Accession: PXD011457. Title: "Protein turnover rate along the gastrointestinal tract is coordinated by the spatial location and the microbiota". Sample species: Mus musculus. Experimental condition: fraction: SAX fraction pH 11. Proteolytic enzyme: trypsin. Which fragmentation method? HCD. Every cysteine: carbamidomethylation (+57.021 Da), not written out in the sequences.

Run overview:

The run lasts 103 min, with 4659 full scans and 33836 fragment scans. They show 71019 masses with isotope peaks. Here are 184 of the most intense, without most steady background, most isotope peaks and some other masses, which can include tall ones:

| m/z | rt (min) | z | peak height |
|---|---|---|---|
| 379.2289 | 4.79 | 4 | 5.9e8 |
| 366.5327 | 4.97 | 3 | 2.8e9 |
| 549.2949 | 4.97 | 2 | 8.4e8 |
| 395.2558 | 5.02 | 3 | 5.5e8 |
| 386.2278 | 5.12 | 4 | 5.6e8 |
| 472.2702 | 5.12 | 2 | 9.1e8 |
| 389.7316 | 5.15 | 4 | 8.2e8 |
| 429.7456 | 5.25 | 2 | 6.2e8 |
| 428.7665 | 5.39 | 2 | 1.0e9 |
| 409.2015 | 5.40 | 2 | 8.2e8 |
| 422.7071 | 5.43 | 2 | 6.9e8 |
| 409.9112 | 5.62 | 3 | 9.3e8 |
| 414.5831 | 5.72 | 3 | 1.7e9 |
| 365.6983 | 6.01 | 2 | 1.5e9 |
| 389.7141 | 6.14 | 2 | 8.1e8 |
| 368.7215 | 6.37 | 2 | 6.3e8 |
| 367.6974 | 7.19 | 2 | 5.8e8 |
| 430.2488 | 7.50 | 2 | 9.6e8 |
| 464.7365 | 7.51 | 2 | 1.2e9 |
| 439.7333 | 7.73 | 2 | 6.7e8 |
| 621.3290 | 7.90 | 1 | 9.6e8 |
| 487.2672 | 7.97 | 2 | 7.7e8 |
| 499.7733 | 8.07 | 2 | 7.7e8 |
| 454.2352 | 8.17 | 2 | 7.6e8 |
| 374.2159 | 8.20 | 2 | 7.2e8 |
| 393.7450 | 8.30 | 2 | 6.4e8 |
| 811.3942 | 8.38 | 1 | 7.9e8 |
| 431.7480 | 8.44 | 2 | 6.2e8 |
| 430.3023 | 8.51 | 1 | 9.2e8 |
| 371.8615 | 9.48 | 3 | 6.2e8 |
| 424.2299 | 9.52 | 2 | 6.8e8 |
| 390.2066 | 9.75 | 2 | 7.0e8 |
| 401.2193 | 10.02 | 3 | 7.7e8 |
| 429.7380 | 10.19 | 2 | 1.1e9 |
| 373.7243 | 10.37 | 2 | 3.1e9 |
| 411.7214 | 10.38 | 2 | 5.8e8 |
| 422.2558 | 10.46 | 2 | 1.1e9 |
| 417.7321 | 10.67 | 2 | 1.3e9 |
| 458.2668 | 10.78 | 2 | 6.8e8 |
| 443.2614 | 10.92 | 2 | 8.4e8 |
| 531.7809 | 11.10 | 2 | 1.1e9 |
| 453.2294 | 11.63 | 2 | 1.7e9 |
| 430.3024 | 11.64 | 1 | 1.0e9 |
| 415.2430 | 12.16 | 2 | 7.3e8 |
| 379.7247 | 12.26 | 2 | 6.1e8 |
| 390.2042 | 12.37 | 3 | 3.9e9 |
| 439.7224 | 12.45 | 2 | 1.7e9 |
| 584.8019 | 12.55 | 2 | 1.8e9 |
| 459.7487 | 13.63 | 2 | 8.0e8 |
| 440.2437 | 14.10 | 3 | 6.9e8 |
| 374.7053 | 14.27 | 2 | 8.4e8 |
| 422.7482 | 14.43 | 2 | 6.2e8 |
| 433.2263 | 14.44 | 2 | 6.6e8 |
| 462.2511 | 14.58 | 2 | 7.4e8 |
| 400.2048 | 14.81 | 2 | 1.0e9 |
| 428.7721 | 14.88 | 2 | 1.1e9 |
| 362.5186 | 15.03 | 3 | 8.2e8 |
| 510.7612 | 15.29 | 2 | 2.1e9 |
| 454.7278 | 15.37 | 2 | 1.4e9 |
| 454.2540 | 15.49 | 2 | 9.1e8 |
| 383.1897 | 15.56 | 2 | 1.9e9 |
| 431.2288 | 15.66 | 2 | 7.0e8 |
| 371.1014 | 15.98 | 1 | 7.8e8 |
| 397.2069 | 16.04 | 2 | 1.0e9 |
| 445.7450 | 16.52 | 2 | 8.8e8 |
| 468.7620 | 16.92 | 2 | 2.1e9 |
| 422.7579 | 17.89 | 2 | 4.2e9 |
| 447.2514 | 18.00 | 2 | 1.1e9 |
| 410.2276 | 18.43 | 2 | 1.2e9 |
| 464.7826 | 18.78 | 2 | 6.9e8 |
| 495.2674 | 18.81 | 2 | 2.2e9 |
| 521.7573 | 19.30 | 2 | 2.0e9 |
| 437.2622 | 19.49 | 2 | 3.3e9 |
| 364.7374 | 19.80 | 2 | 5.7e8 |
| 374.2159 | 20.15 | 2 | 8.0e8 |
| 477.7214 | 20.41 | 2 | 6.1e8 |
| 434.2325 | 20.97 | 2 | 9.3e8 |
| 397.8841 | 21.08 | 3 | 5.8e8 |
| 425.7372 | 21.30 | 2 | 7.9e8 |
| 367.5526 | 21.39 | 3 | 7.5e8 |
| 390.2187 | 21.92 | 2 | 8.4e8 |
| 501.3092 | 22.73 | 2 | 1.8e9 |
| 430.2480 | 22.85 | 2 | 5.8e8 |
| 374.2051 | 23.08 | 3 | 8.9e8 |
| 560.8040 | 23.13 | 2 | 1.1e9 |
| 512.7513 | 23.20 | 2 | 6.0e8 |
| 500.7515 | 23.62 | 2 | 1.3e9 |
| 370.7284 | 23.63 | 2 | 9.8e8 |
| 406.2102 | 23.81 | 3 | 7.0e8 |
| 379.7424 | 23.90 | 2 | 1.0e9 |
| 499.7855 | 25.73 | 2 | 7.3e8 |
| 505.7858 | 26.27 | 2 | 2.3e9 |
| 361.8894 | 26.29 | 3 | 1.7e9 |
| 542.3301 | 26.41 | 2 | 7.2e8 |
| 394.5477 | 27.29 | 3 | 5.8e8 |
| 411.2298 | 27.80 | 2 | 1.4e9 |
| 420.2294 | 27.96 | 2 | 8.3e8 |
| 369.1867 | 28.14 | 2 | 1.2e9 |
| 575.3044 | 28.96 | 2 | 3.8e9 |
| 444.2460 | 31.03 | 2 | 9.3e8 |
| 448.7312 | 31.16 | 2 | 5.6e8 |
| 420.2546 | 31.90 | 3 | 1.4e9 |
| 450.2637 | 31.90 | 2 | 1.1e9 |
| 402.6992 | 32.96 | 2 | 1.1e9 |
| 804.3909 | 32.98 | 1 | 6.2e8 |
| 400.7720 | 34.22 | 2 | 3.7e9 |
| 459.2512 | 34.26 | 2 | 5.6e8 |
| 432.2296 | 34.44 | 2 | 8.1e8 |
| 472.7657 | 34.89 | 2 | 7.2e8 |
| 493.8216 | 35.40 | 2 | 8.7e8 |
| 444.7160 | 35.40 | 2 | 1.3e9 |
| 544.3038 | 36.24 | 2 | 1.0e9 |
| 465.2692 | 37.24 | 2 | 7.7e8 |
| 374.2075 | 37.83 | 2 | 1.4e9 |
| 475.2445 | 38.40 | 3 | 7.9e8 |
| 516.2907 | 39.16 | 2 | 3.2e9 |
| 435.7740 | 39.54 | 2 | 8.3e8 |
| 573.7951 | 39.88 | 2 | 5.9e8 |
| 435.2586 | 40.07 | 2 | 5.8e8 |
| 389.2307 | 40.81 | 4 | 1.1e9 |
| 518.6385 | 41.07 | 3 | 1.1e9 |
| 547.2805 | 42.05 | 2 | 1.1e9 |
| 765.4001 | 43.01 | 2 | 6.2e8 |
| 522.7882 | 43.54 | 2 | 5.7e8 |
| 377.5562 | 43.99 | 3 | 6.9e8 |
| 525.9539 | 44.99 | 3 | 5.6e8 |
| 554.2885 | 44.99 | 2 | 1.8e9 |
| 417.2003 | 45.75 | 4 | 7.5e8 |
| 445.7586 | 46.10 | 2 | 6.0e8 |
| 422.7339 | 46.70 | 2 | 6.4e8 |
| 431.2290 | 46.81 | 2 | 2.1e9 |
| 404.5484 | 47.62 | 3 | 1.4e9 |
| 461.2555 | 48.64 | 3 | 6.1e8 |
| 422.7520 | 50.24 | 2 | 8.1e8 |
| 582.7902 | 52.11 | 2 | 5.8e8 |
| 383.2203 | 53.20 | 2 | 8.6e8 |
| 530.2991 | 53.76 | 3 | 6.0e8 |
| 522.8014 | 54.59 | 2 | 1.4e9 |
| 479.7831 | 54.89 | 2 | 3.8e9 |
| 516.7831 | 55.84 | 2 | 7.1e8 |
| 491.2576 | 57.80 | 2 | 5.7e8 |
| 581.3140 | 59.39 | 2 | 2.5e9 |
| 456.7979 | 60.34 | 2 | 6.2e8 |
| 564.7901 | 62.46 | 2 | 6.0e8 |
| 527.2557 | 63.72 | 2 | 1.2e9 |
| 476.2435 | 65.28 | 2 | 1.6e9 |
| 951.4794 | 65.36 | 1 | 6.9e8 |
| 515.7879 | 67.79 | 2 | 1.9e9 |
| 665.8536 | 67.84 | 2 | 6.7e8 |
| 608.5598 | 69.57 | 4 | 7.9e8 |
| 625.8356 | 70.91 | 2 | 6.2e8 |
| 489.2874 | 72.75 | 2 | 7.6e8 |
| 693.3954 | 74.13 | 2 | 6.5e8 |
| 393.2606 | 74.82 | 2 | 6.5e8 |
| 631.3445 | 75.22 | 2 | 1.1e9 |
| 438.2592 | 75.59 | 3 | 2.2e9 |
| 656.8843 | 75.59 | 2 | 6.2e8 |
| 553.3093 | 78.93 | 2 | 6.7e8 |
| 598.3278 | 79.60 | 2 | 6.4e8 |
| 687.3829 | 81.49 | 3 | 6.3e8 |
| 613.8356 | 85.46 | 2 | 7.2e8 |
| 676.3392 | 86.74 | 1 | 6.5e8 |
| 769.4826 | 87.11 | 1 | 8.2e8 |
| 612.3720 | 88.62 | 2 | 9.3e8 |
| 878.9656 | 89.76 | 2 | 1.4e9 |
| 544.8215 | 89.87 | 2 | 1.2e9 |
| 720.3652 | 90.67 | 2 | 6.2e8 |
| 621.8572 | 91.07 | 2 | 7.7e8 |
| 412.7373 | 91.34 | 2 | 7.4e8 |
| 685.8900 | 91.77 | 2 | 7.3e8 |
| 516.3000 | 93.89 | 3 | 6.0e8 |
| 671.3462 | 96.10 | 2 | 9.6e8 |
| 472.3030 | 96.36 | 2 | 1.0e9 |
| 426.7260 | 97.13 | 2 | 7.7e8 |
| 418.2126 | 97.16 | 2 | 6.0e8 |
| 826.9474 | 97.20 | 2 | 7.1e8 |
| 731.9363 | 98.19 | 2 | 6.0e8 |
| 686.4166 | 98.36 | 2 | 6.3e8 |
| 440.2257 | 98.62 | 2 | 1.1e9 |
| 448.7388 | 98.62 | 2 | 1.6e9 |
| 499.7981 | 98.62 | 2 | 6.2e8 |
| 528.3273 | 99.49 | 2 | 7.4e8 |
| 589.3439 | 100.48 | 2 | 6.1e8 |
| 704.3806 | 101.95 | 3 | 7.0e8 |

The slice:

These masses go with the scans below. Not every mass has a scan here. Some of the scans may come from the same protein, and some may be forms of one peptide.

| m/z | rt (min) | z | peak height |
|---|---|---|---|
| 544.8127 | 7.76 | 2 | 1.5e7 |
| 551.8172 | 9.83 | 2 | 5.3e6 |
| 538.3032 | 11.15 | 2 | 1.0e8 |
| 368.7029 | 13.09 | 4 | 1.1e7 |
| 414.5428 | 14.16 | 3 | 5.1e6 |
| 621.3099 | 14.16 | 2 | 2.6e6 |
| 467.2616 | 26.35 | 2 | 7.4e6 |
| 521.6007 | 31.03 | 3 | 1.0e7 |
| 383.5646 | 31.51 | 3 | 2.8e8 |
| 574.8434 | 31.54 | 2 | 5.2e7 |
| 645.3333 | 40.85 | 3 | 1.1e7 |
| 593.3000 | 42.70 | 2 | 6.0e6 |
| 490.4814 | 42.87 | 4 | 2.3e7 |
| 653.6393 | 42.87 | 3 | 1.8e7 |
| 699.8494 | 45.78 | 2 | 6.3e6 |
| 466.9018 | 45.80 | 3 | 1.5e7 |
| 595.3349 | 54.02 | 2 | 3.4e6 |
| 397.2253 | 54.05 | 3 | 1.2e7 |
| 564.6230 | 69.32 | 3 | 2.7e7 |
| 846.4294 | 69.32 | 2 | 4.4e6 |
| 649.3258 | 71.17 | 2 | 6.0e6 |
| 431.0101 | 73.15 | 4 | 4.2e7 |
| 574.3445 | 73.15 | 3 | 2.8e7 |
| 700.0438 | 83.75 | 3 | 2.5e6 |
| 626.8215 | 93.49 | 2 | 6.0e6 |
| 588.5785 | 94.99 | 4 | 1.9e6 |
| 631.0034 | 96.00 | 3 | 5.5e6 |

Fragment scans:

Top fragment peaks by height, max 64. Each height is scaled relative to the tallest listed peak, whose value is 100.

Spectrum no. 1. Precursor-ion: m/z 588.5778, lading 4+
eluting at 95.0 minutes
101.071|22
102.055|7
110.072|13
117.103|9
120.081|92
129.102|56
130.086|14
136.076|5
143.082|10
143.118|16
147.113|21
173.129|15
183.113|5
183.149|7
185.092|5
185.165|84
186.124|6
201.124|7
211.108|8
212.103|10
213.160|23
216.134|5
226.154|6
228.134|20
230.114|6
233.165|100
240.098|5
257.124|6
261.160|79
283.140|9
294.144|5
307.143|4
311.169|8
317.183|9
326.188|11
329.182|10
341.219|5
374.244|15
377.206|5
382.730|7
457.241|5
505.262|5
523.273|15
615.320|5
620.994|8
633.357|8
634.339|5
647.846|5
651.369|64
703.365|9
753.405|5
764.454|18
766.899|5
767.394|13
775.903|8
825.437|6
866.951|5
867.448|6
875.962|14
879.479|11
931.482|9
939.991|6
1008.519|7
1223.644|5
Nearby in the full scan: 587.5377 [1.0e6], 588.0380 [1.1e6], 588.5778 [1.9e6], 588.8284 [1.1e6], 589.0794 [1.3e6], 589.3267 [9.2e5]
Proposed peptides:
1. LFLVQTVQQASKEDIPGRGHK (0.99)
Labelled peaks: [(101.07, "Q immonium"), (102.06, "E immonium"), (110.07, "H immonium"), (120.08, "F immonium"), (129.10, "y1-H2O"), (130.09, "y1-NH3"), (147.11, "y1"), (173.13, "int TV-CO"), (183.11, "int TV-H2O"), (185.17, "int LV-CO"), (201.12, "int TV"), (212.10, "int QT-H2O"), (213.16, "int LV"), (216.13, "int SK"), (228.13, "int VQ"), (230.11, "int QT"), (233.17, "a2"), (257.12, "int QQ"), (261.16, "b2"), (311.17, "int VQT-H2O"), (326.19, "y6^2+"), (329.18, "int VQT"), (341.22, "int LVQ"), (374.24, "b3"), (382.73, "y7^2+"), (457.24, "int QTVQ"), (505.26, "int PGRGH"), (634.34, "y6-NH3"), (647.85, "y12^2+"), (651.37, "y6"), (703.37, "y13-NH3^2+"), (764.45, "y7"), (766.90, "y14-H2O^2+"), (767.39, "y14-NH3^2+"), (775.90, "y14^2+"), (825.44, "y15^2+"), (866.95, "y16-H2O^2+"), (867.45, "y16-NH3^2+"), (875.96, "y16^2+"), (879.48, "y8"), (931.48, "y17-NH3^2+"), (939.99, "y17^2+"), (1008.52, "y9"), (1223.64, "y11")]

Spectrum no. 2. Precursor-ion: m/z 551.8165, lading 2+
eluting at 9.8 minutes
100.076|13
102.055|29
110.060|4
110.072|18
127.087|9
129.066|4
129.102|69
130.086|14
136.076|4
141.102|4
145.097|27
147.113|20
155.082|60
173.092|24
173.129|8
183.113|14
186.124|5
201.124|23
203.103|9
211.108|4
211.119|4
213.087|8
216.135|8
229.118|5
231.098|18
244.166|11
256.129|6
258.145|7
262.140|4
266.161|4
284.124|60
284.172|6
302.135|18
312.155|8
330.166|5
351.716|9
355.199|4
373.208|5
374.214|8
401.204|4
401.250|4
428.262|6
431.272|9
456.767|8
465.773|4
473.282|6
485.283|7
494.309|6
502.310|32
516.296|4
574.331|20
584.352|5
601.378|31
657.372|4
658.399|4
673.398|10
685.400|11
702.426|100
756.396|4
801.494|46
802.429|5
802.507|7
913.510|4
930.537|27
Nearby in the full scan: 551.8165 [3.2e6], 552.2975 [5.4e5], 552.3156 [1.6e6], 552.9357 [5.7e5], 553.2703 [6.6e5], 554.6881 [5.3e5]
Proposed peptides:
1. ATEVTVARQK (0.99)
Labelled peaks: [(102.06, "E immonium"), (129.10, "y1-H2O"), (130.09, "y1-NH3"), (145.10, "a2"), (147.11, "y1"), (155.08, "b2-H2O"), (173.09, "b2"), (173.13, "int VT-CO"), (183.11, "int VT-H2O"), (201.12, "int VT"), (203.10, "int TE-CO"), (211.11, "int EV-H2O"), (213.09, "int TE-H2O"), (229.12, "int EV"), (231.10, "int TE"), (258.15, "y2-NH3"), (284.12, "b3-H2O"), (302.14, "b3"), (312.16, "int TEV-H2O"), (330.17, "int TEV"), (351.72, "y6^2+"), (373.21, "a4"), (401.20, "b4"), (401.25, "y7^2+"), (428.26, "int TVAR"), (431.27, "y3"), (456.77, "y8-H2O^2+"), (465.77, "y8^2+"), (485.28, "y4-NH3"), (502.31, "y4"), (516.30, "y9^2+"), (584.35, "y5-NH3"), (601.38, "y5"), (685.40, "y6-NH3"), (702.43, "y6"), (801.49, "y7"), (913.51, "y8-NH3"), (930.54, "y8")]

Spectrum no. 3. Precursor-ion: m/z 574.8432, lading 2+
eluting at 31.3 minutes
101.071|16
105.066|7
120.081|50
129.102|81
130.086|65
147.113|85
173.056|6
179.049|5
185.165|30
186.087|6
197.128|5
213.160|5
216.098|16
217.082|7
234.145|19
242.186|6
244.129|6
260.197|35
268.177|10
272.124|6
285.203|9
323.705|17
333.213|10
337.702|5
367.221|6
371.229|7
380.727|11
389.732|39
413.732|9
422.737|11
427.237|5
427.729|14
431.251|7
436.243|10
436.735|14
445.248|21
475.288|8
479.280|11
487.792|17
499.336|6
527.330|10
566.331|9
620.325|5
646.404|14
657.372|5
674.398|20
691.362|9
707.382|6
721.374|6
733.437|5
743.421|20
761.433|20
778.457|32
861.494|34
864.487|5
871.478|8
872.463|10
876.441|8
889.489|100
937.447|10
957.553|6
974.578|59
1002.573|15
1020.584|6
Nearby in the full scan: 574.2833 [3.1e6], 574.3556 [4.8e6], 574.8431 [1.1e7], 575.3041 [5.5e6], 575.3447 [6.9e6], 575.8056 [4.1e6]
Proposed peptides:
1. KRELFSQIK (0.99)
Labelled peaks: [(101.07, "Q immonium"), (120.08, "F immonium"), (129.10, "y1-H2O"), (130.09, "y1-NH3"), (147.11, "y1"), (216.10, "int SQ"), (242.19, "y2-H2O"), (260.20, "y2"), (268.18, "b2-NH3"), (285.20, "b2"), (337.70, "b5^2+"), (371.23, "y3-NH3"), (436.24, "b7-H2O^2+"), (436.74, "b7-NH3^2+"), (445.25, "b7^2+"), (475.29, "y4"), (499.34, "a4"), (527.33, "b4"), (566.33, "parent-NH3^2+"), (646.40, "a5"), (657.37, "b5-NH3"), (674.40, "b5"), (733.44, "a6"), (743.42, "b6-H2O"), (761.43, "b6"), (861.49, "a7"), (864.49, "y7"), (871.48, "b7-H2O"), (872.46, "b7-NH3"), (889.49, "b7"), (974.58, "a8"), (1002.57, "b8"), (1020.58, "y8")]
Probably mixed in: DGVGQAASEVSK, 2+, precursor 574.28. Ions: b2 173.06, y2 234.15, b3 272.12, y3 333.21, y6 620.33, y7 691.36, y9 876.44

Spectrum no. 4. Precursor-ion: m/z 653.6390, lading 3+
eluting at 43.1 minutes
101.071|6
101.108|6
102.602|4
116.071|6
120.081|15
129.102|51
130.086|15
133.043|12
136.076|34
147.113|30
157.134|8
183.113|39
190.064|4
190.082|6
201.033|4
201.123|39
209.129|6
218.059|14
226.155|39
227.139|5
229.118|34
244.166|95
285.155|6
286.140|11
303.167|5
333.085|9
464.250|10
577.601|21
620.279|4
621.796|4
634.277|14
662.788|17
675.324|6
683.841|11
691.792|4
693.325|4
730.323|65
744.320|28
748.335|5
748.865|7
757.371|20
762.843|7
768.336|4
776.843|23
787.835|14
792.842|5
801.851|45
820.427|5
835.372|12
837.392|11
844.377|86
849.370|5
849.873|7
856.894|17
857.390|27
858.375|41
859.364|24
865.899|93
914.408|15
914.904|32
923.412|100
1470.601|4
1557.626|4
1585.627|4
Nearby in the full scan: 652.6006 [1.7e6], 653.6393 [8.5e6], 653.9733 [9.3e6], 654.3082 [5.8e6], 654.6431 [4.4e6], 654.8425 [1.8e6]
Proposed peptides:
1. LDGCFSSSRERAEGYPK (0.99)
Labelled peaks: [(101.11, "K immonium"), (120.08, "F immonium"), (129.10, "y1-H2O"), (130.09, "y1-NH3"), (133.04, "C(cam) immonium"), (136.08, "Y immonium"), (147.11, "y1"), (190.06, "int GC-CO"), (201.12, "a2"), (218.06, "int GC"), (226.16, "y2-H2O"), (227.14, "y2-NH3"), (229.12, "b2"), (244.17, "y2"), (286.14, "b3"), (333.09, "int DGC"), (464.25, "y4"), (577.60, "y15^3+"), (675.32, "y12-NH3^2+"), (683.84, "y12^2+"), (748.34, "b13^2+"), (748.87, "y13-NH3^2+"), (757.37, "y13^2+"), (768.34, "b14-NH3^2+"), (776.84, "b14^2+"), (820.43, "y7"), (837.39, "y14^2+"), (849.37, "b15-H2O^2+"), (849.87, "b15-H2O^2+ iso1"), (856.89, "y15-H2O^2+"), (857.39, "y15-NH3^2+"), (858.38, "b15^2+"), (865.90, "y15^2+"), (914.41, "y16-H2O^2+"), (914.90, "y16-NH3^2+"), (923.41, "y16^2+")]

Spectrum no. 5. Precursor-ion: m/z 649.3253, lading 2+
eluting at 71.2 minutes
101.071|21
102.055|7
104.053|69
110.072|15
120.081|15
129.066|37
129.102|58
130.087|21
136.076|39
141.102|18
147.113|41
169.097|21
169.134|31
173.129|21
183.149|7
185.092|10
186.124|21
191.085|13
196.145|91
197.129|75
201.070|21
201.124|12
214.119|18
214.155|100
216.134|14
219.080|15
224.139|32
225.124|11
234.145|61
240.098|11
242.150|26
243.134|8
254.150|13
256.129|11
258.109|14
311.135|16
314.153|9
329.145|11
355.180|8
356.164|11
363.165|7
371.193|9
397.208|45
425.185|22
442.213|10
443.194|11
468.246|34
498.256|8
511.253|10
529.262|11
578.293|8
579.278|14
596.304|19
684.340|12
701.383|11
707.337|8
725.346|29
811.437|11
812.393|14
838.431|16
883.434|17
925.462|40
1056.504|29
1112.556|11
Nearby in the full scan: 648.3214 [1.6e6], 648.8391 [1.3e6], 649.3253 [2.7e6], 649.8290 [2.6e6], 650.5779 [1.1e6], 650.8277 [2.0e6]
Proposed peptides:
1. QIMSLEQAYSK (0.99)
Labelled peaks: [(101.07, "a1"), (102.06, "E immonium"), (104.05, "M immonium"), (129.10, "y1-H2O"), (130.09, "y1-NH3"), (136.08, "Y immonium"), (147.11, "y1"), (173.13, "int SL-CO"), (191.09, "int MS-CO"), (201.07, "int MS-H2O"), (201.12, "int SL"), (214.16, "a2"), (216.13, "y2-H2O"), (219.08, "int MS"), (224.14, "b2-H2O"), (225.12, "b2-NH3"), (234.15, "y2"), (240.10, "int EQ-H2O"), (242.15, "b2"), (243.13, "int LE"), (258.11, "int EQ"), (311.14, "int EQA-H2O"), (329.15, "int EQA"), (355.18, "b3-H2O"), (356.16, "b3-NH3"), (363.17, "int QAY"), (371.19, "int LEQ"), (397.21, "y3"), (442.21, "b4-H2O"), (443.19, "b4-NH3"), (468.25, "y4"), (578.29, "y5-H2O"), (579.28, "y5-NH3"), (596.30, "y5"), (684.34, "b6-H2O"), (707.34, "y6-H2O"), (725.35, "y6"), (812.39, "b7-H2O"), (838.43, "y7"), (883.43, "b8-H2O"), (925.46, "y8"), (1056.50, "y9")]

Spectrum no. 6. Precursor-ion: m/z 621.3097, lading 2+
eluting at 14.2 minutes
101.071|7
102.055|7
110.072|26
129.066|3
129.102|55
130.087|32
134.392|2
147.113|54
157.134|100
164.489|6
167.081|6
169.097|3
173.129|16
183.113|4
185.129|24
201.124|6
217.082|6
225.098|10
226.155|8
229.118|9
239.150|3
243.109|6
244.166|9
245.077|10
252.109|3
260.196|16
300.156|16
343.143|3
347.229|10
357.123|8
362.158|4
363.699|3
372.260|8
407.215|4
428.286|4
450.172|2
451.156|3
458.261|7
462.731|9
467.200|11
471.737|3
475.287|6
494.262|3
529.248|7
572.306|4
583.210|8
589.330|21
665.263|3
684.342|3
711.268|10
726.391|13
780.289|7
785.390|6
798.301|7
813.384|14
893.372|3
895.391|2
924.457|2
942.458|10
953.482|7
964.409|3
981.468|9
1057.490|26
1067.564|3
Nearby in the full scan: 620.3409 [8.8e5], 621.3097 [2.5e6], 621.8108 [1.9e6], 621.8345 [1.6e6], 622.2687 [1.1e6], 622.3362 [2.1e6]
Proposed peptides:
1. ALDESHNQSLK (0.99)
Labelled peaks: [(101.07, "Q immonium"), (102.06, "E immonium"), (110.07, "H immonium"), (129.10, "y1-H2O"), (130.09, "y1-NH3"), (147.11, "y1"), (157.13, "a2"), (173.13, "int SL-CO"), (183.11, "int SL-H2O"), (185.13, "b2"), (201.12, "int SL"), (217.08, "int ES"), (225.10, "int SH"), (229.12, "int LD"), (243.11, "int NQ"), (245.08, "int DE"), (252.11, "int HN"), (260.20, "y2"), (300.16, "b3"), (347.23, "y3"), (363.70, "y6^2+"), (407.22, "y7^2+"), (458.26, "y4-NH3"), (462.73, "y8-H2O^2+"), (467.20, "int SHNQ"), (471.74, "y8^2+"), (475.29, "y4"), (529.25, "y9^2+"), (572.31, "y5-NH3"), (589.33, "y5"), (726.39, "y6"), (895.39, "b8"), (924.46, "y8-H2O"), (942.46, "y8"), (964.41, "b9-H2O"), (1057.49, "y9")]

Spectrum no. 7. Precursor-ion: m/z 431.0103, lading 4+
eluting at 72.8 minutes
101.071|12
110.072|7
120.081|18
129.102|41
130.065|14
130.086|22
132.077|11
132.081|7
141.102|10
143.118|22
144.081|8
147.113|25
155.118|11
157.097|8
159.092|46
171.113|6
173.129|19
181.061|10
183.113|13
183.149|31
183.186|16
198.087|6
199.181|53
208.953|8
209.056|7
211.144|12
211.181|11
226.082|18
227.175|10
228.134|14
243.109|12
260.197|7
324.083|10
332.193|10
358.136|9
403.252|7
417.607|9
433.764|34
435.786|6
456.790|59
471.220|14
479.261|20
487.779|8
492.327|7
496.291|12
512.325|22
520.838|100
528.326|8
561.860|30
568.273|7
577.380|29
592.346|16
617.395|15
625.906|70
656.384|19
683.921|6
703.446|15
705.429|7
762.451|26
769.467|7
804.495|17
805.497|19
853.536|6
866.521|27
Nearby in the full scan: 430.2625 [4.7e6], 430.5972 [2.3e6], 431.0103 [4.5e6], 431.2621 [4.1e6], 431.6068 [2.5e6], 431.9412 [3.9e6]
Proposed peptides:
1. INQDPLGIQGRRILK (0.99)
Labelled peaks: [(101.07, "Q immonium"), (129.10, "y1-H2O"), (130.09, "y1-NH3"), (147.11, "y1"), (228.13, "b2"), (260.20, "y2"), (358.14, "int NQD"), (417.61, "y11^3+"), (435.79, "y7^2+"), (471.22, "b4"), (492.33, "y8^2+"), (512.33, "y9-NH3^2+"), (520.84, "y9^2+"), (568.27, "b5"), (577.38, "y10^2+"), (617.40, "y11-NH3^2+"), (625.91, "y11^2+"), (853.54, "y7-NH3")]
Probably mixed in: LLSLPIQQPRK, 3+, precursor 431.61. Ions: b2 227.18, y4 528.33, y5 656.38, y6 769.47, y7 866.52

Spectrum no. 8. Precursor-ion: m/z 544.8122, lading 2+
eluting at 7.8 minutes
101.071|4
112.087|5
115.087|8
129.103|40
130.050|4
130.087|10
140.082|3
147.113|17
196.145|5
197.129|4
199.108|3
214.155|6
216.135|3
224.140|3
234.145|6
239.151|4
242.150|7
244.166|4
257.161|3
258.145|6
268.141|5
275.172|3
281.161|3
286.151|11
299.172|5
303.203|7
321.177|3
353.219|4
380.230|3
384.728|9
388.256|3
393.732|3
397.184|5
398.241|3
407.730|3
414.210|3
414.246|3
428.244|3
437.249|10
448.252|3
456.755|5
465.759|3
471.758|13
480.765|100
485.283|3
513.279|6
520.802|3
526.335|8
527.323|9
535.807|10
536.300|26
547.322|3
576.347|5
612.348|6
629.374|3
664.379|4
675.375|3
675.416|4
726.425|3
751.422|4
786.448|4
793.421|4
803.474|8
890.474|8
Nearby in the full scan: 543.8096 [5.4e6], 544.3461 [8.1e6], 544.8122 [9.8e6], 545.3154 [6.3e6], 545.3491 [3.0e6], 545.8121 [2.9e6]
Proposed peptides:
1. [+42.0106]-SRQVVRSSK (0.99)
Labelled peaks: [(101.07, "Q immonium"), (112.09, "R-NH3 immonium"), (129.10, "y1-H2O"), (130.05, "b1"), (130.09, "y1-NH3"), (147.11, "y1"), (216.14, "y2-H2O"), (234.15, "y2"), (268.14, "b2-H2O"), (286.15, "b2"), (321.18, "y3"), (384.73, "b6^2+"), (393.73, "y7-NH3^2+"), (397.18, "b3-NH3"), (414.21, "b3"), (428.24, "b7^2+"), (471.76, "b8^2+"), (485.28, "a4"), (513.28, "b4"), (535.81, "parent-H2O^2+"), (536.30, "parent-NH3^2+"), (576.35, "y5"), (612.35, "b5"), (675.42, "y6"), (751.42, "b6-NH3"), (786.45, "y7-NH3"), (803.47, "y7")]

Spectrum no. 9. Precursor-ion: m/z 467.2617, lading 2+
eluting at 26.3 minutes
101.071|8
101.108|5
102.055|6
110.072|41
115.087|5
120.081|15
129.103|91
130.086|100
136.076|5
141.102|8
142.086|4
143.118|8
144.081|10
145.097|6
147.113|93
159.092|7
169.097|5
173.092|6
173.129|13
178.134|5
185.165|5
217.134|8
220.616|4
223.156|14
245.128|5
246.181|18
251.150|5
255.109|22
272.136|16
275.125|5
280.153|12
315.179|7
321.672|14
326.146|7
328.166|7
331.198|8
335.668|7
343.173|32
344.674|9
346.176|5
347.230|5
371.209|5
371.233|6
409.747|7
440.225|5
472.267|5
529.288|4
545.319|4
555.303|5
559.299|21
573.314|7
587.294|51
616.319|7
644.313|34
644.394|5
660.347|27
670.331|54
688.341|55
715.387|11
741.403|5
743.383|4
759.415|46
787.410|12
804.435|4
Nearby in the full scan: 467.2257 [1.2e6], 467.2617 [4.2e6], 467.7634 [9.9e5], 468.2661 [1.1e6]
Proposed peptides:
1. DRAPFTVK (0.99)
Labelled peaks: [(101.11, "K immonium"), (120.08, "F immonium"), (129.10, "y1-H2O"), (130.09, "y1-NH3"), (141.10, "int AP-CO"), (147.11, "y1"), (169.10, "int AP"), (217.13, "int PF-CO"), (220.62, "b4^2+"), (245.13, "int PF"), (246.18, "y2"), (255.11, "b2-NH3"), (272.14, "b2"), (315.18, "a3"), (326.15, "b3-NH3"), (328.17, "int PFT-H2O"), (335.67, "b6-H2O^2+"), (343.17, "b3"), (344.67, "b6^2+"), (346.18, "int PFT"), (347.23, "y3"), (409.75, "y7^2+"), (440.23, "b4"), (472.27, "int RAPF"), (559.30, "a5"), (587.29, "b5"), (660.35, "a6"), (670.33, "b6-H2O"), (688.34, "b6"), (759.42, "a7"), (787.41, "b7")]

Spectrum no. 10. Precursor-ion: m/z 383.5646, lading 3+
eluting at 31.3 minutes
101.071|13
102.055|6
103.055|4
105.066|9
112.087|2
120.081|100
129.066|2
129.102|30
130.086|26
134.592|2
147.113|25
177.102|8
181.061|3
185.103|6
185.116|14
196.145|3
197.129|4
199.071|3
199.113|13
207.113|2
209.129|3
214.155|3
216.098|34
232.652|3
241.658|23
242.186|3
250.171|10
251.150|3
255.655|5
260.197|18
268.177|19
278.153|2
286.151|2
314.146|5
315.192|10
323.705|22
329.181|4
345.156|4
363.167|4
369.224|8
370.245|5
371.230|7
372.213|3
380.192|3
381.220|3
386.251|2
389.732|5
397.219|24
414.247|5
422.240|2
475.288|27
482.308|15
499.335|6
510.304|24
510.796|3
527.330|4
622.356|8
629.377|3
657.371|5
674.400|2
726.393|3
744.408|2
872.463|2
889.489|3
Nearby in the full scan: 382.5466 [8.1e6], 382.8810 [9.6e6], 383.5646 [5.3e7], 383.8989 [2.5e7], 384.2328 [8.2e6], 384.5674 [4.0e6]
Same neutral mass as scan 3, in a different charge state and at about the same time. Recurring here: that scan's b4, b5, b7, y1, y2 and y4.
Proposed peptides:
1. KRELFSQIK (0.99)
Labelled peaks: [(101.07, "Q immonium"), (102.06, "E immonium"), (112.09, "R-NH3 immonium"), (120.08, "F immonium"), (129.10, "y1-H2O"), (130.09, "y1-NH3"), (134.59, "b2-NH3^2+"), (147.11, "y1"), (199.11, "b3-NH3^2+"), (216.10, "int SQ"), (242.19, "y2-H2O"), (255.66, "b4-NH3^2+"), (260.20, "y2"), (268.18, "b2-NH3"), (286.15, "int RE"), (329.18, "int SQI"), (345.16, "int FSQ-H2O"), (363.17, "int FSQ"), (370.25, "y3-H2O"), (371.23, "y3-NH3"), (372.21, "b6-H2O^2+"), (381.22, "b6^2+"), (386.25, "a3"), (397.22, "b3-NH3"), (414.25, "b3"), (475.29, "y4"), (499.34, "a4"), (510.30, "b4-NH3"), (510.80, "y8^2+"), (527.33, "b4"), (622.36, "y5"), (657.37, "b5-NH3"), (674.40, "b5"), (744.41, "b6-NH3"), (872.46, "b7-NH3"), (889.49, "b7")]

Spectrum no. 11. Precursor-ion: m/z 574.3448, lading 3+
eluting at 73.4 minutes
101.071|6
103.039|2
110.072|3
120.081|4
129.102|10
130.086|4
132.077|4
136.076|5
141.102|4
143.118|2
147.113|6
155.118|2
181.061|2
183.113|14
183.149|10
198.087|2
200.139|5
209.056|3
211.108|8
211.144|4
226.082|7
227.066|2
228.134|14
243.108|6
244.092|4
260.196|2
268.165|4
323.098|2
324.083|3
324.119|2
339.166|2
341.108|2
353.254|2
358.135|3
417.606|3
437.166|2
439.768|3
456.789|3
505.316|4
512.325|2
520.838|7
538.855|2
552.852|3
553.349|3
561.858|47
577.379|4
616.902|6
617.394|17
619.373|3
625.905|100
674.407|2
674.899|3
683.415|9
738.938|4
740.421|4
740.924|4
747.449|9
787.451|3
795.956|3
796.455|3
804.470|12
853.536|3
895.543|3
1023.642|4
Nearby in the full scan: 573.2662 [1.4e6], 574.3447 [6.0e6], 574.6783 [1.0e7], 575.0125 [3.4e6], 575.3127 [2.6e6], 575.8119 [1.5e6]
The same neutral mass as scan 7, at another charge. Shared peaks include that scan's b2, y1, y2, y9^2+, y10^2+ and y11^2+.
Proposed peptides:
1. INQDPLGIQGRRILK (0.99)
Labelled peaks: [(101.07, "Q immonium"), (129.10, "y1-H2O"), (130.09, "y1-NH3"), (147.11, "y1"), (183.15, "int PL-CO"), (200.14, "a2"), (211.11, "b2-NH3"), (211.14, "int PL"), (228.13, "b2"), (243.11, "int NQ"), (244.09, "int QD"), (260.20, "y2"), (268.17, "int PLG"), (339.17, "b3-NH3"), (358.14, "int NQD"), (512.33, "y9-NH3^2+"), (520.84, "y9^2+"), (577.38, "y10^2+"), (617.39, "y11-NH3^2+"), (625.91, "y11^2+"), (674.41, "y12-H2O^2+"), (683.42, "y12^2+"), (738.94, "y13-NH3^2+"), (747.45, "y13^2+"), (795.96, "y14-NH3^2+"), (796.46, "y14-NH3^2+ iso1"), (804.47, "y14^2+"), (853.54, "y7-NH3"), (1023.64, "y9-NH3")]

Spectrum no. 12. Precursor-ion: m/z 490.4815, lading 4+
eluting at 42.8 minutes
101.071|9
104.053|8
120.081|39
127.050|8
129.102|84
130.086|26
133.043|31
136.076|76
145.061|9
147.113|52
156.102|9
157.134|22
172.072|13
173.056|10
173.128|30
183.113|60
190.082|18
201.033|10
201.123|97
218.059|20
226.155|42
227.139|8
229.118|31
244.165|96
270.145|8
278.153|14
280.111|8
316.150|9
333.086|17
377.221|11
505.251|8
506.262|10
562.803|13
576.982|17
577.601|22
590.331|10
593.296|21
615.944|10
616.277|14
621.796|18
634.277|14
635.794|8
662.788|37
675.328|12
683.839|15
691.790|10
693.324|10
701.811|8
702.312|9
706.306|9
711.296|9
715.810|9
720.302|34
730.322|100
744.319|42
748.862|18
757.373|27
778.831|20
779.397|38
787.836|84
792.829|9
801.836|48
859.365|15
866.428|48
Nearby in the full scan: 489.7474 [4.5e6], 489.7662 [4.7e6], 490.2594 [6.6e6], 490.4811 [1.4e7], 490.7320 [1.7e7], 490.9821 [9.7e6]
Same neutral mass as scan 4, in a different charge state and at about the same time. The peaks in common include scan 4's b2, y1, y2, y12^2+, y13^2+ and y15^3+.
Proposed peptides:
1. LDGCFSSSRERAEGYPK (0.90)
Labelled peaks: [(120.08, "F immonium"), (129.10, "y1-H2O"), (130.09, "y1-NH3"), (133.04, "C(cam) immonium"), (136.08, "Y immonium"), (147.11, "y1"), (201.12, "a2"), (226.16, "y2-H2O"), (227.14, "y2-NH3"), (229.12, "b2"), (244.17, "y2"), (333.09, "int DGC"), (505.25, "y13^3+"), (577.60, "y15^3+"), (593.30, "y5"), (615.94, "y16^3+"), (616.28, "y16^3+ iso1"), (675.33, "y12-NH3^2+"), (683.84, "y12^2+"), (748.86, "y13-NH3^2+"), (757.37, "y13^2+")]
Probably mixed in: ISSVSEVMK, 2+, precursor 490.26. Ions: y2 278.15, y3 377.22, y4 506.26, y7 779.40, y8 866.43

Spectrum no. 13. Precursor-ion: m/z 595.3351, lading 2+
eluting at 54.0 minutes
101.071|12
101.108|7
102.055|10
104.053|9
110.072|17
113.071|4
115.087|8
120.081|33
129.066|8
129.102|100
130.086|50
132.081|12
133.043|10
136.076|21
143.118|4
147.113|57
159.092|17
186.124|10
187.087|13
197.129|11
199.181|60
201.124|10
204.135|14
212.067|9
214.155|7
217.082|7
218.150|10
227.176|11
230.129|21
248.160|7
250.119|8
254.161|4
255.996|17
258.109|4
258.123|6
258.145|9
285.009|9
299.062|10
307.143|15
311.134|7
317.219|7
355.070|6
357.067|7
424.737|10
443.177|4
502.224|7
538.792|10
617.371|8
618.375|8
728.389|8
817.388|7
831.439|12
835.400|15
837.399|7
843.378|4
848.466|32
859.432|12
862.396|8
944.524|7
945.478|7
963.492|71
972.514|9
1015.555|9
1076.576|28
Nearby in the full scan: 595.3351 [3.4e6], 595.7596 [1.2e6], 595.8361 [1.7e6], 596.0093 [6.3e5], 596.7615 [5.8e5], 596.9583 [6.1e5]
Proposed peptides:
1. ILDTERMLAK (0.99)
Labelled peaks: [(101.11, "K immonium"), (102.06, "E immonium"), (104.05, "M immonium"), (129.10, "y1-H2O"), (130.09, "y1-NH3"), (147.11, "y1"), (199.18, "a2"), (201.12, "y2-NH3"), (217.08, "int DT"), (218.15, "y2"), (227.18, "b2"), (424.74, "y7^2+"), (502.22, "int DTER"), (538.79, "y9^2+"), (618.38, "y5"), (728.39, "b6"), (831.44, "y7-NH3"), (848.47, "y7"), (859.43, "b7"), (944.52, "a8"), (945.48, "y8-H2O"), (963.49, "y8"), (972.51, "b8"), (1076.58, "y9")]

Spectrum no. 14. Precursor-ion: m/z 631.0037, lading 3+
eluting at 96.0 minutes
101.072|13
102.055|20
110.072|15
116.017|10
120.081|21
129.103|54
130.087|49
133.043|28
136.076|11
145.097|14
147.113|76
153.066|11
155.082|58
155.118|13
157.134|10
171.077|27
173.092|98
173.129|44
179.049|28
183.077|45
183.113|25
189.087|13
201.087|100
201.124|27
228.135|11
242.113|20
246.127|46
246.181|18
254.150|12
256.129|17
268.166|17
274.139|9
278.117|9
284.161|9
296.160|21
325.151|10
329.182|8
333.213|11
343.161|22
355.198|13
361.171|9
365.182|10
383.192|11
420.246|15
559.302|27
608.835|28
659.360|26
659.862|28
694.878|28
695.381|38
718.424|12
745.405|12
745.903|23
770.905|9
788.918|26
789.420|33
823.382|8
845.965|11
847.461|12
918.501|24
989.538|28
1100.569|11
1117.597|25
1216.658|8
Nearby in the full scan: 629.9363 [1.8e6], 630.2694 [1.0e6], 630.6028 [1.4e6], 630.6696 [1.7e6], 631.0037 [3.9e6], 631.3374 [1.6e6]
Proposed peptides:
1. EALSTATVQAAERAASSVK as its M+1 isotope (0.99)
Labelled peaks: [(101.07, "Q immonium"), (102.06, "a1"), (129.10, "y1-H2O"), (130.09, "y1-NH3"), (147.11, "y1"), (171.08, "int ST-H2O"), (173.09, "a2"), (173.13, "int LS-CO"), (183.08, "b2-H2O"), (183.11, "int LS-H2O"), (189.09, "int ST"), (201.09, "b2"), (201.12, "int LS"), (228.14, "int VQ"), (246.18, "y2"), (256.13, "int TAT-H2O"), (274.14, "int TAT"), (296.16, "b3-H2O"), (329.18, "int TVQ"), (333.21, "y3"), (361.17, "int STAT"), (383.19, "b4-H2O"), (420.25, "y4"), (559.30, "y11^2+"), (608.84, "y12^2+"), (659.36, "y13^2+"), (659.86, "y13^2+ iso1"), (694.88, "y14^2+"), (695.38, "y14^2+ iso1"), (718.42, "y7"), (745.41, "y15^2+"), (745.90, "y15^2+ iso1"), (788.92, "y16^2+"), (789.42, "y16^2+ iso1"), (847.46, "y8"), (918.50, "y9"), (989.54, "y10"), (1100.57, "y11-NH3"), (1117.60, "y11"), (1216.66, "y12")]

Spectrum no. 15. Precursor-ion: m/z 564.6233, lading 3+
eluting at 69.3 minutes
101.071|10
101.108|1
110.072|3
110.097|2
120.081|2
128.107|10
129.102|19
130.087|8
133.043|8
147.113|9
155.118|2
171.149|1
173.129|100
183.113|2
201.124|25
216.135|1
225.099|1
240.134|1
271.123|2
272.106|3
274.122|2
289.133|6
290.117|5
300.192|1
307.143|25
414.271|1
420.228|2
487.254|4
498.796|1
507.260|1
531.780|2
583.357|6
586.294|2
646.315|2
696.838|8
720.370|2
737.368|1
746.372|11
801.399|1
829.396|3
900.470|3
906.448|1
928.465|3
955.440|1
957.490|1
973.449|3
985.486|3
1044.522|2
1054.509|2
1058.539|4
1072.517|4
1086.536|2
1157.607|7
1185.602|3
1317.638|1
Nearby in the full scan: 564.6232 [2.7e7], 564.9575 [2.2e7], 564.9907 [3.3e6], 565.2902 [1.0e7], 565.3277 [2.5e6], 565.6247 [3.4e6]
Proposed peptides:
1. TVVTNDRWGVGSICK (0.99)
Labelled peaks: [(101.11, "K immonium"), (129.10, "y1-H2O"), (130.09, "y1-NH3"), (133.04, "C(cam) immonium"), (147.11, "y1"), (173.13, "a2"), (183.11, "b2-H2O"), (201.12, "b2"), (274.12, "int IC"), (289.13, "y2-H2O"), (290.12, "y2-NH3"), (300.19, "b3"), (307.14, "y2"), (420.23, "y3"), (507.26, "y4"), (531.78, "y9^2+"), (646.32, "y11^2+"), (696.84, "y12^2+"), (720.37, "y7"), (737.37, "y13-H2O^2+"), (746.37, "y13^2+"), (906.45, "y8"), (1157.61, "a11"), (1185.60, "b11")]

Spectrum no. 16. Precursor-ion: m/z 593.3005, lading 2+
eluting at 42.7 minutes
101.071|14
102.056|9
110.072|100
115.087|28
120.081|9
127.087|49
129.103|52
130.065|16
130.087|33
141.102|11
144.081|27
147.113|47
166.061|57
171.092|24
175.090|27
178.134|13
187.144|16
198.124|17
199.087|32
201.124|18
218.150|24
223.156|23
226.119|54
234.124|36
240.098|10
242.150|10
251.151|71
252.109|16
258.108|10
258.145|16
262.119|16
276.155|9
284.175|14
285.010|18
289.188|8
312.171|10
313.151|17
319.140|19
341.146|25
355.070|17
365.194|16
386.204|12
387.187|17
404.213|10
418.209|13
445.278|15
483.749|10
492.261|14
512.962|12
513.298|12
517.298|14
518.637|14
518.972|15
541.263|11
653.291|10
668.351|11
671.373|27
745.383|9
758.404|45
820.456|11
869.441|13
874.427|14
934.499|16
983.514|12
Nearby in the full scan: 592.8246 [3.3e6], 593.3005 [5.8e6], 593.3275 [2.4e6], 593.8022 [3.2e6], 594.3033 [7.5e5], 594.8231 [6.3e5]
Proposed peptides:
1. AMPQSPENIAK (0.99)
Labelled peaks: [(101.07, "Q immonium"), (102.06, "E immonium"), (129.10, "y1-H2O"), (130.09, "y1-NH3"), (147.11, "y1"), (175.09, "a2"), (201.12, "y2-NH3"), (218.15, "y2"), (313.15, "int PQS"), (341.15, "int PEN"), (445.28, "y4"), (483.75, "y9-NH3^2+"), (492.26, "y9^2+"), (653.29, "int PQSPEN"), (671.37, "y6"), (758.40, "y7"), (869.44, "y8-NH3"), (983.51, "y9")]
Probably mixed in: IHNFGVIQEK, 2+, precursor 592.83. Ions: b2 251.15, y2 276.16, b3 365.19, y3 404.21, y4 517.30, b6 668.35, y7 820.46, y8 934.50

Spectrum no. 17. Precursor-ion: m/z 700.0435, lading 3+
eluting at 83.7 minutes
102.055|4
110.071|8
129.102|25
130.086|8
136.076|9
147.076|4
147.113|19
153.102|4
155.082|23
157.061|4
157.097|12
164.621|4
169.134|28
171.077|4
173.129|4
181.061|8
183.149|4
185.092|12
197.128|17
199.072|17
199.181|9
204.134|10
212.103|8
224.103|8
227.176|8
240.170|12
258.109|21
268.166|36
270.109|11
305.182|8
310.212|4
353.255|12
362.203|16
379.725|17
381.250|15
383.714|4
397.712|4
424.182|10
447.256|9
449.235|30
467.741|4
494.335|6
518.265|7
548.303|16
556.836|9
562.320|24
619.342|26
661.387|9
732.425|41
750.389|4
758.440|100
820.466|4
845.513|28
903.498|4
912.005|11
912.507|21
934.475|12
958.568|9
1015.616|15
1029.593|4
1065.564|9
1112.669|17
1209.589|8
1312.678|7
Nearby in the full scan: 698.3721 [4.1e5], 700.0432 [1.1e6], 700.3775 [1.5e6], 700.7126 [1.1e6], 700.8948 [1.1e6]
Proposed peptides:
1. SSTPSPERQVASIPVLSGGTK (0.99)
Labelled peaks: [(102.06, "E immonium"), (129.10, "y1-H2O"), (130.09, "y1-NH3"), (147.08, "a2"), (147.11, "y1"), (157.06, "b2-H2O"), (258.11, "b3-H2O"), (305.18, "y3"), (310.21, "int IPV"), (362.20, "y4"), (379.73, "y8^2+"), (449.24, "y5"), (562.32, "y6"), (661.39, "y7"), (758.44, "y8"), (903.50, "y18-NH3^2+"), (912.01, "y18^2+"), (912.51, "y18^2+ iso1"), (1029.59, "y11"), (1209.59, "b12-H2O")]

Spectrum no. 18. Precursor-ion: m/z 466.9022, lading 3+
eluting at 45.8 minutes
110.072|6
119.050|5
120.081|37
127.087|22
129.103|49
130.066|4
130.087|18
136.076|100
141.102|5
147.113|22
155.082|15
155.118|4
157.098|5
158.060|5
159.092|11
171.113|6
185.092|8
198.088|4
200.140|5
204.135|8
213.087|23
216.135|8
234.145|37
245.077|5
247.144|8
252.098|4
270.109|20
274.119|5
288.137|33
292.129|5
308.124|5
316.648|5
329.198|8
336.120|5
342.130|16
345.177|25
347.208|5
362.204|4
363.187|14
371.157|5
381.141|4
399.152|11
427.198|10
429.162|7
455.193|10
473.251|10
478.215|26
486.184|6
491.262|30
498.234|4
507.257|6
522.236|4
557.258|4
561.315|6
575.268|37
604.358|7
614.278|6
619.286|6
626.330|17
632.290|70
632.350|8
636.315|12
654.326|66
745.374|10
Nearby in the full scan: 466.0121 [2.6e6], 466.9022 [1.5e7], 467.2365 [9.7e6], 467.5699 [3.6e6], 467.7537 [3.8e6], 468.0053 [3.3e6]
Proposed peptides:
1. KAFSGYLGPDESK (0.99)
Labelled peaks: [(120.08, "F immonium"), (127.09, "int GP-CO"), (129.10, "y1-H2O"), (130.09, "y1-NH3"), (136.08, "Y immonium"), (147.11, "y1"), (155.08, "int GP"), (171.11, "int LG"), (185.09, "int PD-CO"), (200.14, "b2"), (213.09, "int PD"), (216.14, "y2-H2O"), (234.15, "y2"), (245.08, "int DE"), (270.11, "int GPD"), (274.12, "int FSG-H2O"), (288.14, "y5^2+"), (292.13, "int FSG"), (308.12, "int SGY"), (316.65, "y6^2+"), (329.20, "b3-H2O"), (342.13, "int PDE"), (345.18, "y3-H2O"), (347.21, "b3"), (363.19, "y3"), (399.15, "int GPDE"), (429.16, "int PDES"), (455.19, "int FSGY"), (473.25, "b5-H2O"), (478.22, "y4"), (491.26, "b5"), (557.26, "y5-H2O"), (575.27, "y5"), (614.28, "y6-H2O"), (626.33, "a6"), (632.29, "y6"), (636.32, "b6-H2O"), (654.33, "b6"), (745.37, "y7")]
Probably mixed in: RYVAAAFPSACGK, 3+, precursor 466.57. Ions: y2 204.14, y5 522.24, b5 561.32, y6 619.29, b6 632.35

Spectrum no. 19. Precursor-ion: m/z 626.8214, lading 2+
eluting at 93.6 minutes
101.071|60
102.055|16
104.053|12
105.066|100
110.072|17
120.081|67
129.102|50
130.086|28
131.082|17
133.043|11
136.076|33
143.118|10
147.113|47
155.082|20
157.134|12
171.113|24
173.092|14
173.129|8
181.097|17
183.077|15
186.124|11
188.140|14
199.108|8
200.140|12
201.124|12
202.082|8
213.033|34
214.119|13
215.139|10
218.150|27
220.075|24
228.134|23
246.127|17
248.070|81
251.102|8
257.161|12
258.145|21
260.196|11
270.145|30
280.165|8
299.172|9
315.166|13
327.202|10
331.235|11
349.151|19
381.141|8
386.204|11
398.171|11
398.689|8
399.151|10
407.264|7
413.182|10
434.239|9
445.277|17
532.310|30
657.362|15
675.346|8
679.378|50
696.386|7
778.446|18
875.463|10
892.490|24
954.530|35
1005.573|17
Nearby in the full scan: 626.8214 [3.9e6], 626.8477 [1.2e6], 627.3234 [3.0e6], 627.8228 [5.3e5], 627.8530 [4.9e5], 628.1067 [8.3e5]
Proposed peptides:
1. SCLNVFSNLAK (0.99)
Labelled peaks: [(120.08, "F immonium"), (129.10, "y1-H2O"), (130.09, "y1-NH3"), (133.04, "C(cam) immonium"), (147.11, "y1"), (200.14, "y2-H2O"), (201.12, "y2-NH3"), (218.15, "y2"), (220.08, "a2"), (248.07, "b2"), (258.15, "y5-NH3^2+"), (299.17, "int NLA"), (315.17, "int SNL"), (327.20, "int LNV"), (331.24, "y3"), (349.15, "int FSN"), (386.20, "int SNLA"), (445.28, "y4"), (532.31, "y5"), (679.38, "y6"), (778.45, "y7"), (875.46, "y8-NH3"), (892.49, "y8"), (1005.57, "y9")]

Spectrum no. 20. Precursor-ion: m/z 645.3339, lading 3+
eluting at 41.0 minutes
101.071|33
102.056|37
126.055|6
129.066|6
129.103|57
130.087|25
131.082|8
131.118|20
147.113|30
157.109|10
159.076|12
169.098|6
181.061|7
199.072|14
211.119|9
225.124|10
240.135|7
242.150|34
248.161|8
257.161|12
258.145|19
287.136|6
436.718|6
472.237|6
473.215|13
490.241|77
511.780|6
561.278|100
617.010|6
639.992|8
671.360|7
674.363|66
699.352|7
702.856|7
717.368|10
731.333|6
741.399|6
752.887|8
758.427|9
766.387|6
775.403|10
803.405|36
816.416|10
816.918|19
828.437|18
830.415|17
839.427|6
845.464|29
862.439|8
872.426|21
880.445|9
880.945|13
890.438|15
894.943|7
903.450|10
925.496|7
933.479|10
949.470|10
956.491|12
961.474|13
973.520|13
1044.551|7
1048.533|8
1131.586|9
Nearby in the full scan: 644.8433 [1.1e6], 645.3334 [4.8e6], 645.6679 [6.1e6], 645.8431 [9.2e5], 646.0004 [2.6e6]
Proposed peptides:
1. RAFDAIESAQSARQQQK (0.99)
Labelled peaks: [(101.07, "Q immonium"), (102.06, "E immonium"), (129.10, "y1-H2O"), (130.09, "y1-NH3"), (131.08, "int SA-CO"), (147.11, "y1"), (159.08, "int SA"), (211.12, "b2-NH3"), (257.16, "y2-H2O"), (258.15, "y2-NH3"), (287.14, "int SAQ"), (436.72, "b8-H2O^2+"), (473.22, "b4-NH3"), (490.24, "b4"), (561.28, "b5"), (674.36, "b6"), (741.40, "y6-NH3"), (758.43, "y6"), (766.39, "b14^2+"), (803.41, "b7"), (828.44, "y7-NH3"), (830.42, "b15^2+"), (845.46, "y7"), (862.44, "a8"), (872.43, "b8-H2O"), (880.45, "y16-H2O^2+"), (880.95, "y16-H2O^2+ iso1"), (890.44, "b8"), (933.48, "a9"), (956.49, "y8-NH3"), (961.47, "b9"), (973.52, "y8"), (1044.55, "y9"), (1131.59, "y10")]

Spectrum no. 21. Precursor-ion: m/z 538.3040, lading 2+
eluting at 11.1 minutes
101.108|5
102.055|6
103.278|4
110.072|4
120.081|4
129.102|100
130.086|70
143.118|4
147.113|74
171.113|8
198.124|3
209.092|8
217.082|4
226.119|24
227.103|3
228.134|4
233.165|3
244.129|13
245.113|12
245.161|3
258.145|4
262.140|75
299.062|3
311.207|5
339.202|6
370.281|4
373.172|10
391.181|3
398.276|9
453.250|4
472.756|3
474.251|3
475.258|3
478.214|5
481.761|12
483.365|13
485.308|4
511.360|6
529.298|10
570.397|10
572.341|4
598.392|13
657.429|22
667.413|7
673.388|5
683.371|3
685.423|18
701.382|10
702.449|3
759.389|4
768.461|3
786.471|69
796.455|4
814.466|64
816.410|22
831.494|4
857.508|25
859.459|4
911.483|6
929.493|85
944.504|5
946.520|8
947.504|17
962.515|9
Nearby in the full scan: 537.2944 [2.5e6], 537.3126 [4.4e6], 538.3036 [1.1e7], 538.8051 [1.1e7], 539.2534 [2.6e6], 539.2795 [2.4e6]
Proposed peptides:
1. KEVKSEVEK (0.80)
Labelled peaks: [(101.11, "a1"), (102.06, "E immonium"), (129.10, "y1-H2O"), (130.09, "y1-NH3"), (147.11, "y1"), (258.15, "b2"), (339.20, "b3-H2O"), (474.25, "y8^2+"), (485.31, "b4"), (529.30, "parent-H2O^2+"), (572.34, "b5"), (673.39, "a6"), (683.37, "b6-H2O"), (701.38, "b6"), (911.48, "b8-H2O"), (929.49, "b8"), (947.50, "y8")]

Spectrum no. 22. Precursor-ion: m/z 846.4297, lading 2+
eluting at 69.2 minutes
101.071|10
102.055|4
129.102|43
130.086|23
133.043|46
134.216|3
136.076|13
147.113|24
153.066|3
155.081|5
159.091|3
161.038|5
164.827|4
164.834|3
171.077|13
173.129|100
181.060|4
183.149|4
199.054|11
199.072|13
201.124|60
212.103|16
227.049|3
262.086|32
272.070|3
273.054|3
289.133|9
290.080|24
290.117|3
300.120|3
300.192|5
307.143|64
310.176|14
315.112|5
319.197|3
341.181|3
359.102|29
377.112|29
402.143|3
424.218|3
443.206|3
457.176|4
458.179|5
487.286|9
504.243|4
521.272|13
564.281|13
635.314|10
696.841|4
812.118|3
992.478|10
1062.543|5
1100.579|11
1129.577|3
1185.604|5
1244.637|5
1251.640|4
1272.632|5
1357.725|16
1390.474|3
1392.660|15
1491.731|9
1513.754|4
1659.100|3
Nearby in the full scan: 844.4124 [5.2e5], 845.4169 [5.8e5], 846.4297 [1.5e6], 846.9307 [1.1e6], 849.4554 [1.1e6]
The same neutral mass as scan 15, in a different charge state and at about the same time. Shared peaks include that scan's b2, b3, b11, y1, y2 and y12^2+.
Proposed peptides:
1. TVVTNDRWGVGSICK (0.99)
Labelled peaks: [(129.10, "y1-H2O"), (130.09, "y1-NH3"), (133.04, "C(cam) immonium"), (147.11, "y1"), (159.09, "W immonium"), (173.13, "a2"), (201.12, "b2"), (289.13, "y2-H2O"), (290.12, "y2-NH3"), (300.19, "b3"), (307.14, "y2"), (564.28, "y5"), (696.84, "y12^2+"), (1062.54, "y9"), (1185.60, "b11"), (1244.64, "a12"), (1272.63, "b12"), (1392.66, "y12"), (1491.73, "y13")]

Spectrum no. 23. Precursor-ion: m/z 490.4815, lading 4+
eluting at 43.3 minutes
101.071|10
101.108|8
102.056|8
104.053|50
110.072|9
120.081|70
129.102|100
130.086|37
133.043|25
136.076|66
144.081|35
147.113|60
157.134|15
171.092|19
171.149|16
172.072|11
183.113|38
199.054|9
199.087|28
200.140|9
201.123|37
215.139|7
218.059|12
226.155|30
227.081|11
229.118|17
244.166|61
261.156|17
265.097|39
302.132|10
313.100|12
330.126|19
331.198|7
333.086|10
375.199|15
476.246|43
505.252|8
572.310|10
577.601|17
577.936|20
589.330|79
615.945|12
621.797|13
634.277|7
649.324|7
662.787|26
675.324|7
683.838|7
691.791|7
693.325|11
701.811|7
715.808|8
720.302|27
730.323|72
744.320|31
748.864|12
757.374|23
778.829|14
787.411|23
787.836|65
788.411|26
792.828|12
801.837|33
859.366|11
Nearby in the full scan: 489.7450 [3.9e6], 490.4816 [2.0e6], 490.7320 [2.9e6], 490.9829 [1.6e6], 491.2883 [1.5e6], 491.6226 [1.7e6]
The same precursor as scan 12. Recurring here: that scan's b2, y1, y2, y12^2+, y13^2+, y13^3+, y15^3+ and y16^3+.
Proposed peptides:
1. LDGCFSSSRERAEGYPK (0.90)
Labelled peaks: [(101.11, "K immonium"), (102.06, "E immonium"), (120.08, "F immonium"), (129.10, "y1-H2O"), (130.09, "y1-NH3"), (133.04, "C(cam) immonium"), (136.08, "Y immonium"), (147.11, "y1"), (201.12, "a2"), (226.16, "y2-H2O"), (229.12, "b2"), (244.17, "y2"), (333.09, "int DGC"), (505.25, "y13^3+"), (577.60, "y15^3+"), (577.94, "y15^3+ iso1"), (615.95, "y16^3+"), (675.32, "y12-NH3^2+"), (683.84, "y12^2+"), (748.86, "y13-NH3^2+"), (757.37, "y13^2+")]

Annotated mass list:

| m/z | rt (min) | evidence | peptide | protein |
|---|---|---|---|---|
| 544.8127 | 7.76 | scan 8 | [+42.0106]-SRQVVRSSK | Coro1a |
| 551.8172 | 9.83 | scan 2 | ATEVTVARQK | Macf1 |
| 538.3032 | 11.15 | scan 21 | KEVKSEVEK (uncertain) | Stk10, if the peptide is right |
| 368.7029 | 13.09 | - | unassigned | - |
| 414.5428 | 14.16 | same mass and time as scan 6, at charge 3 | ALDESHNQSLK | Stk10 |
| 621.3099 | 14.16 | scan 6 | ALDESHNQSLK | Stk10 |
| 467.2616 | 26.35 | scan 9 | DRAPFTVK | Vps13c |
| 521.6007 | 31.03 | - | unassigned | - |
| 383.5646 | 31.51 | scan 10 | KRELFSQIK | Tmt1b |
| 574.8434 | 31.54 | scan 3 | KRELFSQIK | Tmt1b |
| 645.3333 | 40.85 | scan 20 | RAFDAIESAQSARQQQK | Vps13c |
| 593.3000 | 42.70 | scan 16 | AMPQSPENIAK | Vps13c |
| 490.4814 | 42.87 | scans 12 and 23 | LDGCFSSSRERAEGYPK | Naga |
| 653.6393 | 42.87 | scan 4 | LDGCFSSSRERAEGYPK | Naga |
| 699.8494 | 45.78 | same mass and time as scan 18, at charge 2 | KAFSGYLGPDESK | Esd |
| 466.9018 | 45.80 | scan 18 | KAFSGYLGPDESK | Esd |
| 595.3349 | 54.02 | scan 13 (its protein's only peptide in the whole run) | ILDTERMLAK | Cstf1 (rests on one peptide) |
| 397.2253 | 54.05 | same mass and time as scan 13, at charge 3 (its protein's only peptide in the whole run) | ILDTERMLAK | Cstf1 (rests on one peptide) |
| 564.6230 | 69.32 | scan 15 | TVVTNDRWGVGSICK | Fuca2 |
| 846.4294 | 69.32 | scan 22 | TVVTNDRWGVGSICK | Fuca2 |
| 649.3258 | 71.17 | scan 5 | QIMSLEQAYSK | Vps13c |
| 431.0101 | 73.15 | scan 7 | INQDPLGIQGRRILK | Naga |
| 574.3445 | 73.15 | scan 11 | INQDPLGIQGRRILK | Naga |
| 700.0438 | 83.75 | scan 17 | SSTPSPERQVASIPVLSGGTK | Vps13c |
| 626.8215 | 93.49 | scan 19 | SCLNVFSNLAK | Vps13c |
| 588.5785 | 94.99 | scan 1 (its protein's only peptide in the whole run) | LFLVQTVQQASKEDIPGRGHK | Lxn (rests on one peptide) |
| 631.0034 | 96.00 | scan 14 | EALSTATVQAAERAASSVK as its M+1 isotope | Vps13c |

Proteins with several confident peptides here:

- Scans 4, 7, 11, 12 and 23: 2 peptides of Alpha-N-acetylgalactosaminidase (Naga, Q9QWR8). These scans cover residues 155-171 and 305-319 of its 415 residues.
- Scans 5, 9, 14, 16, 17, 19 and 20: 7 peptides of Intermembrane lipid transfer protein VPS13C (Vps13c, Q8BX70). These scans cover residues 837-857, 1724-1742, 2062-2072, 2389-2399, 2415-2422, 3129-3139 and 3716-3732 of its 3748 residues.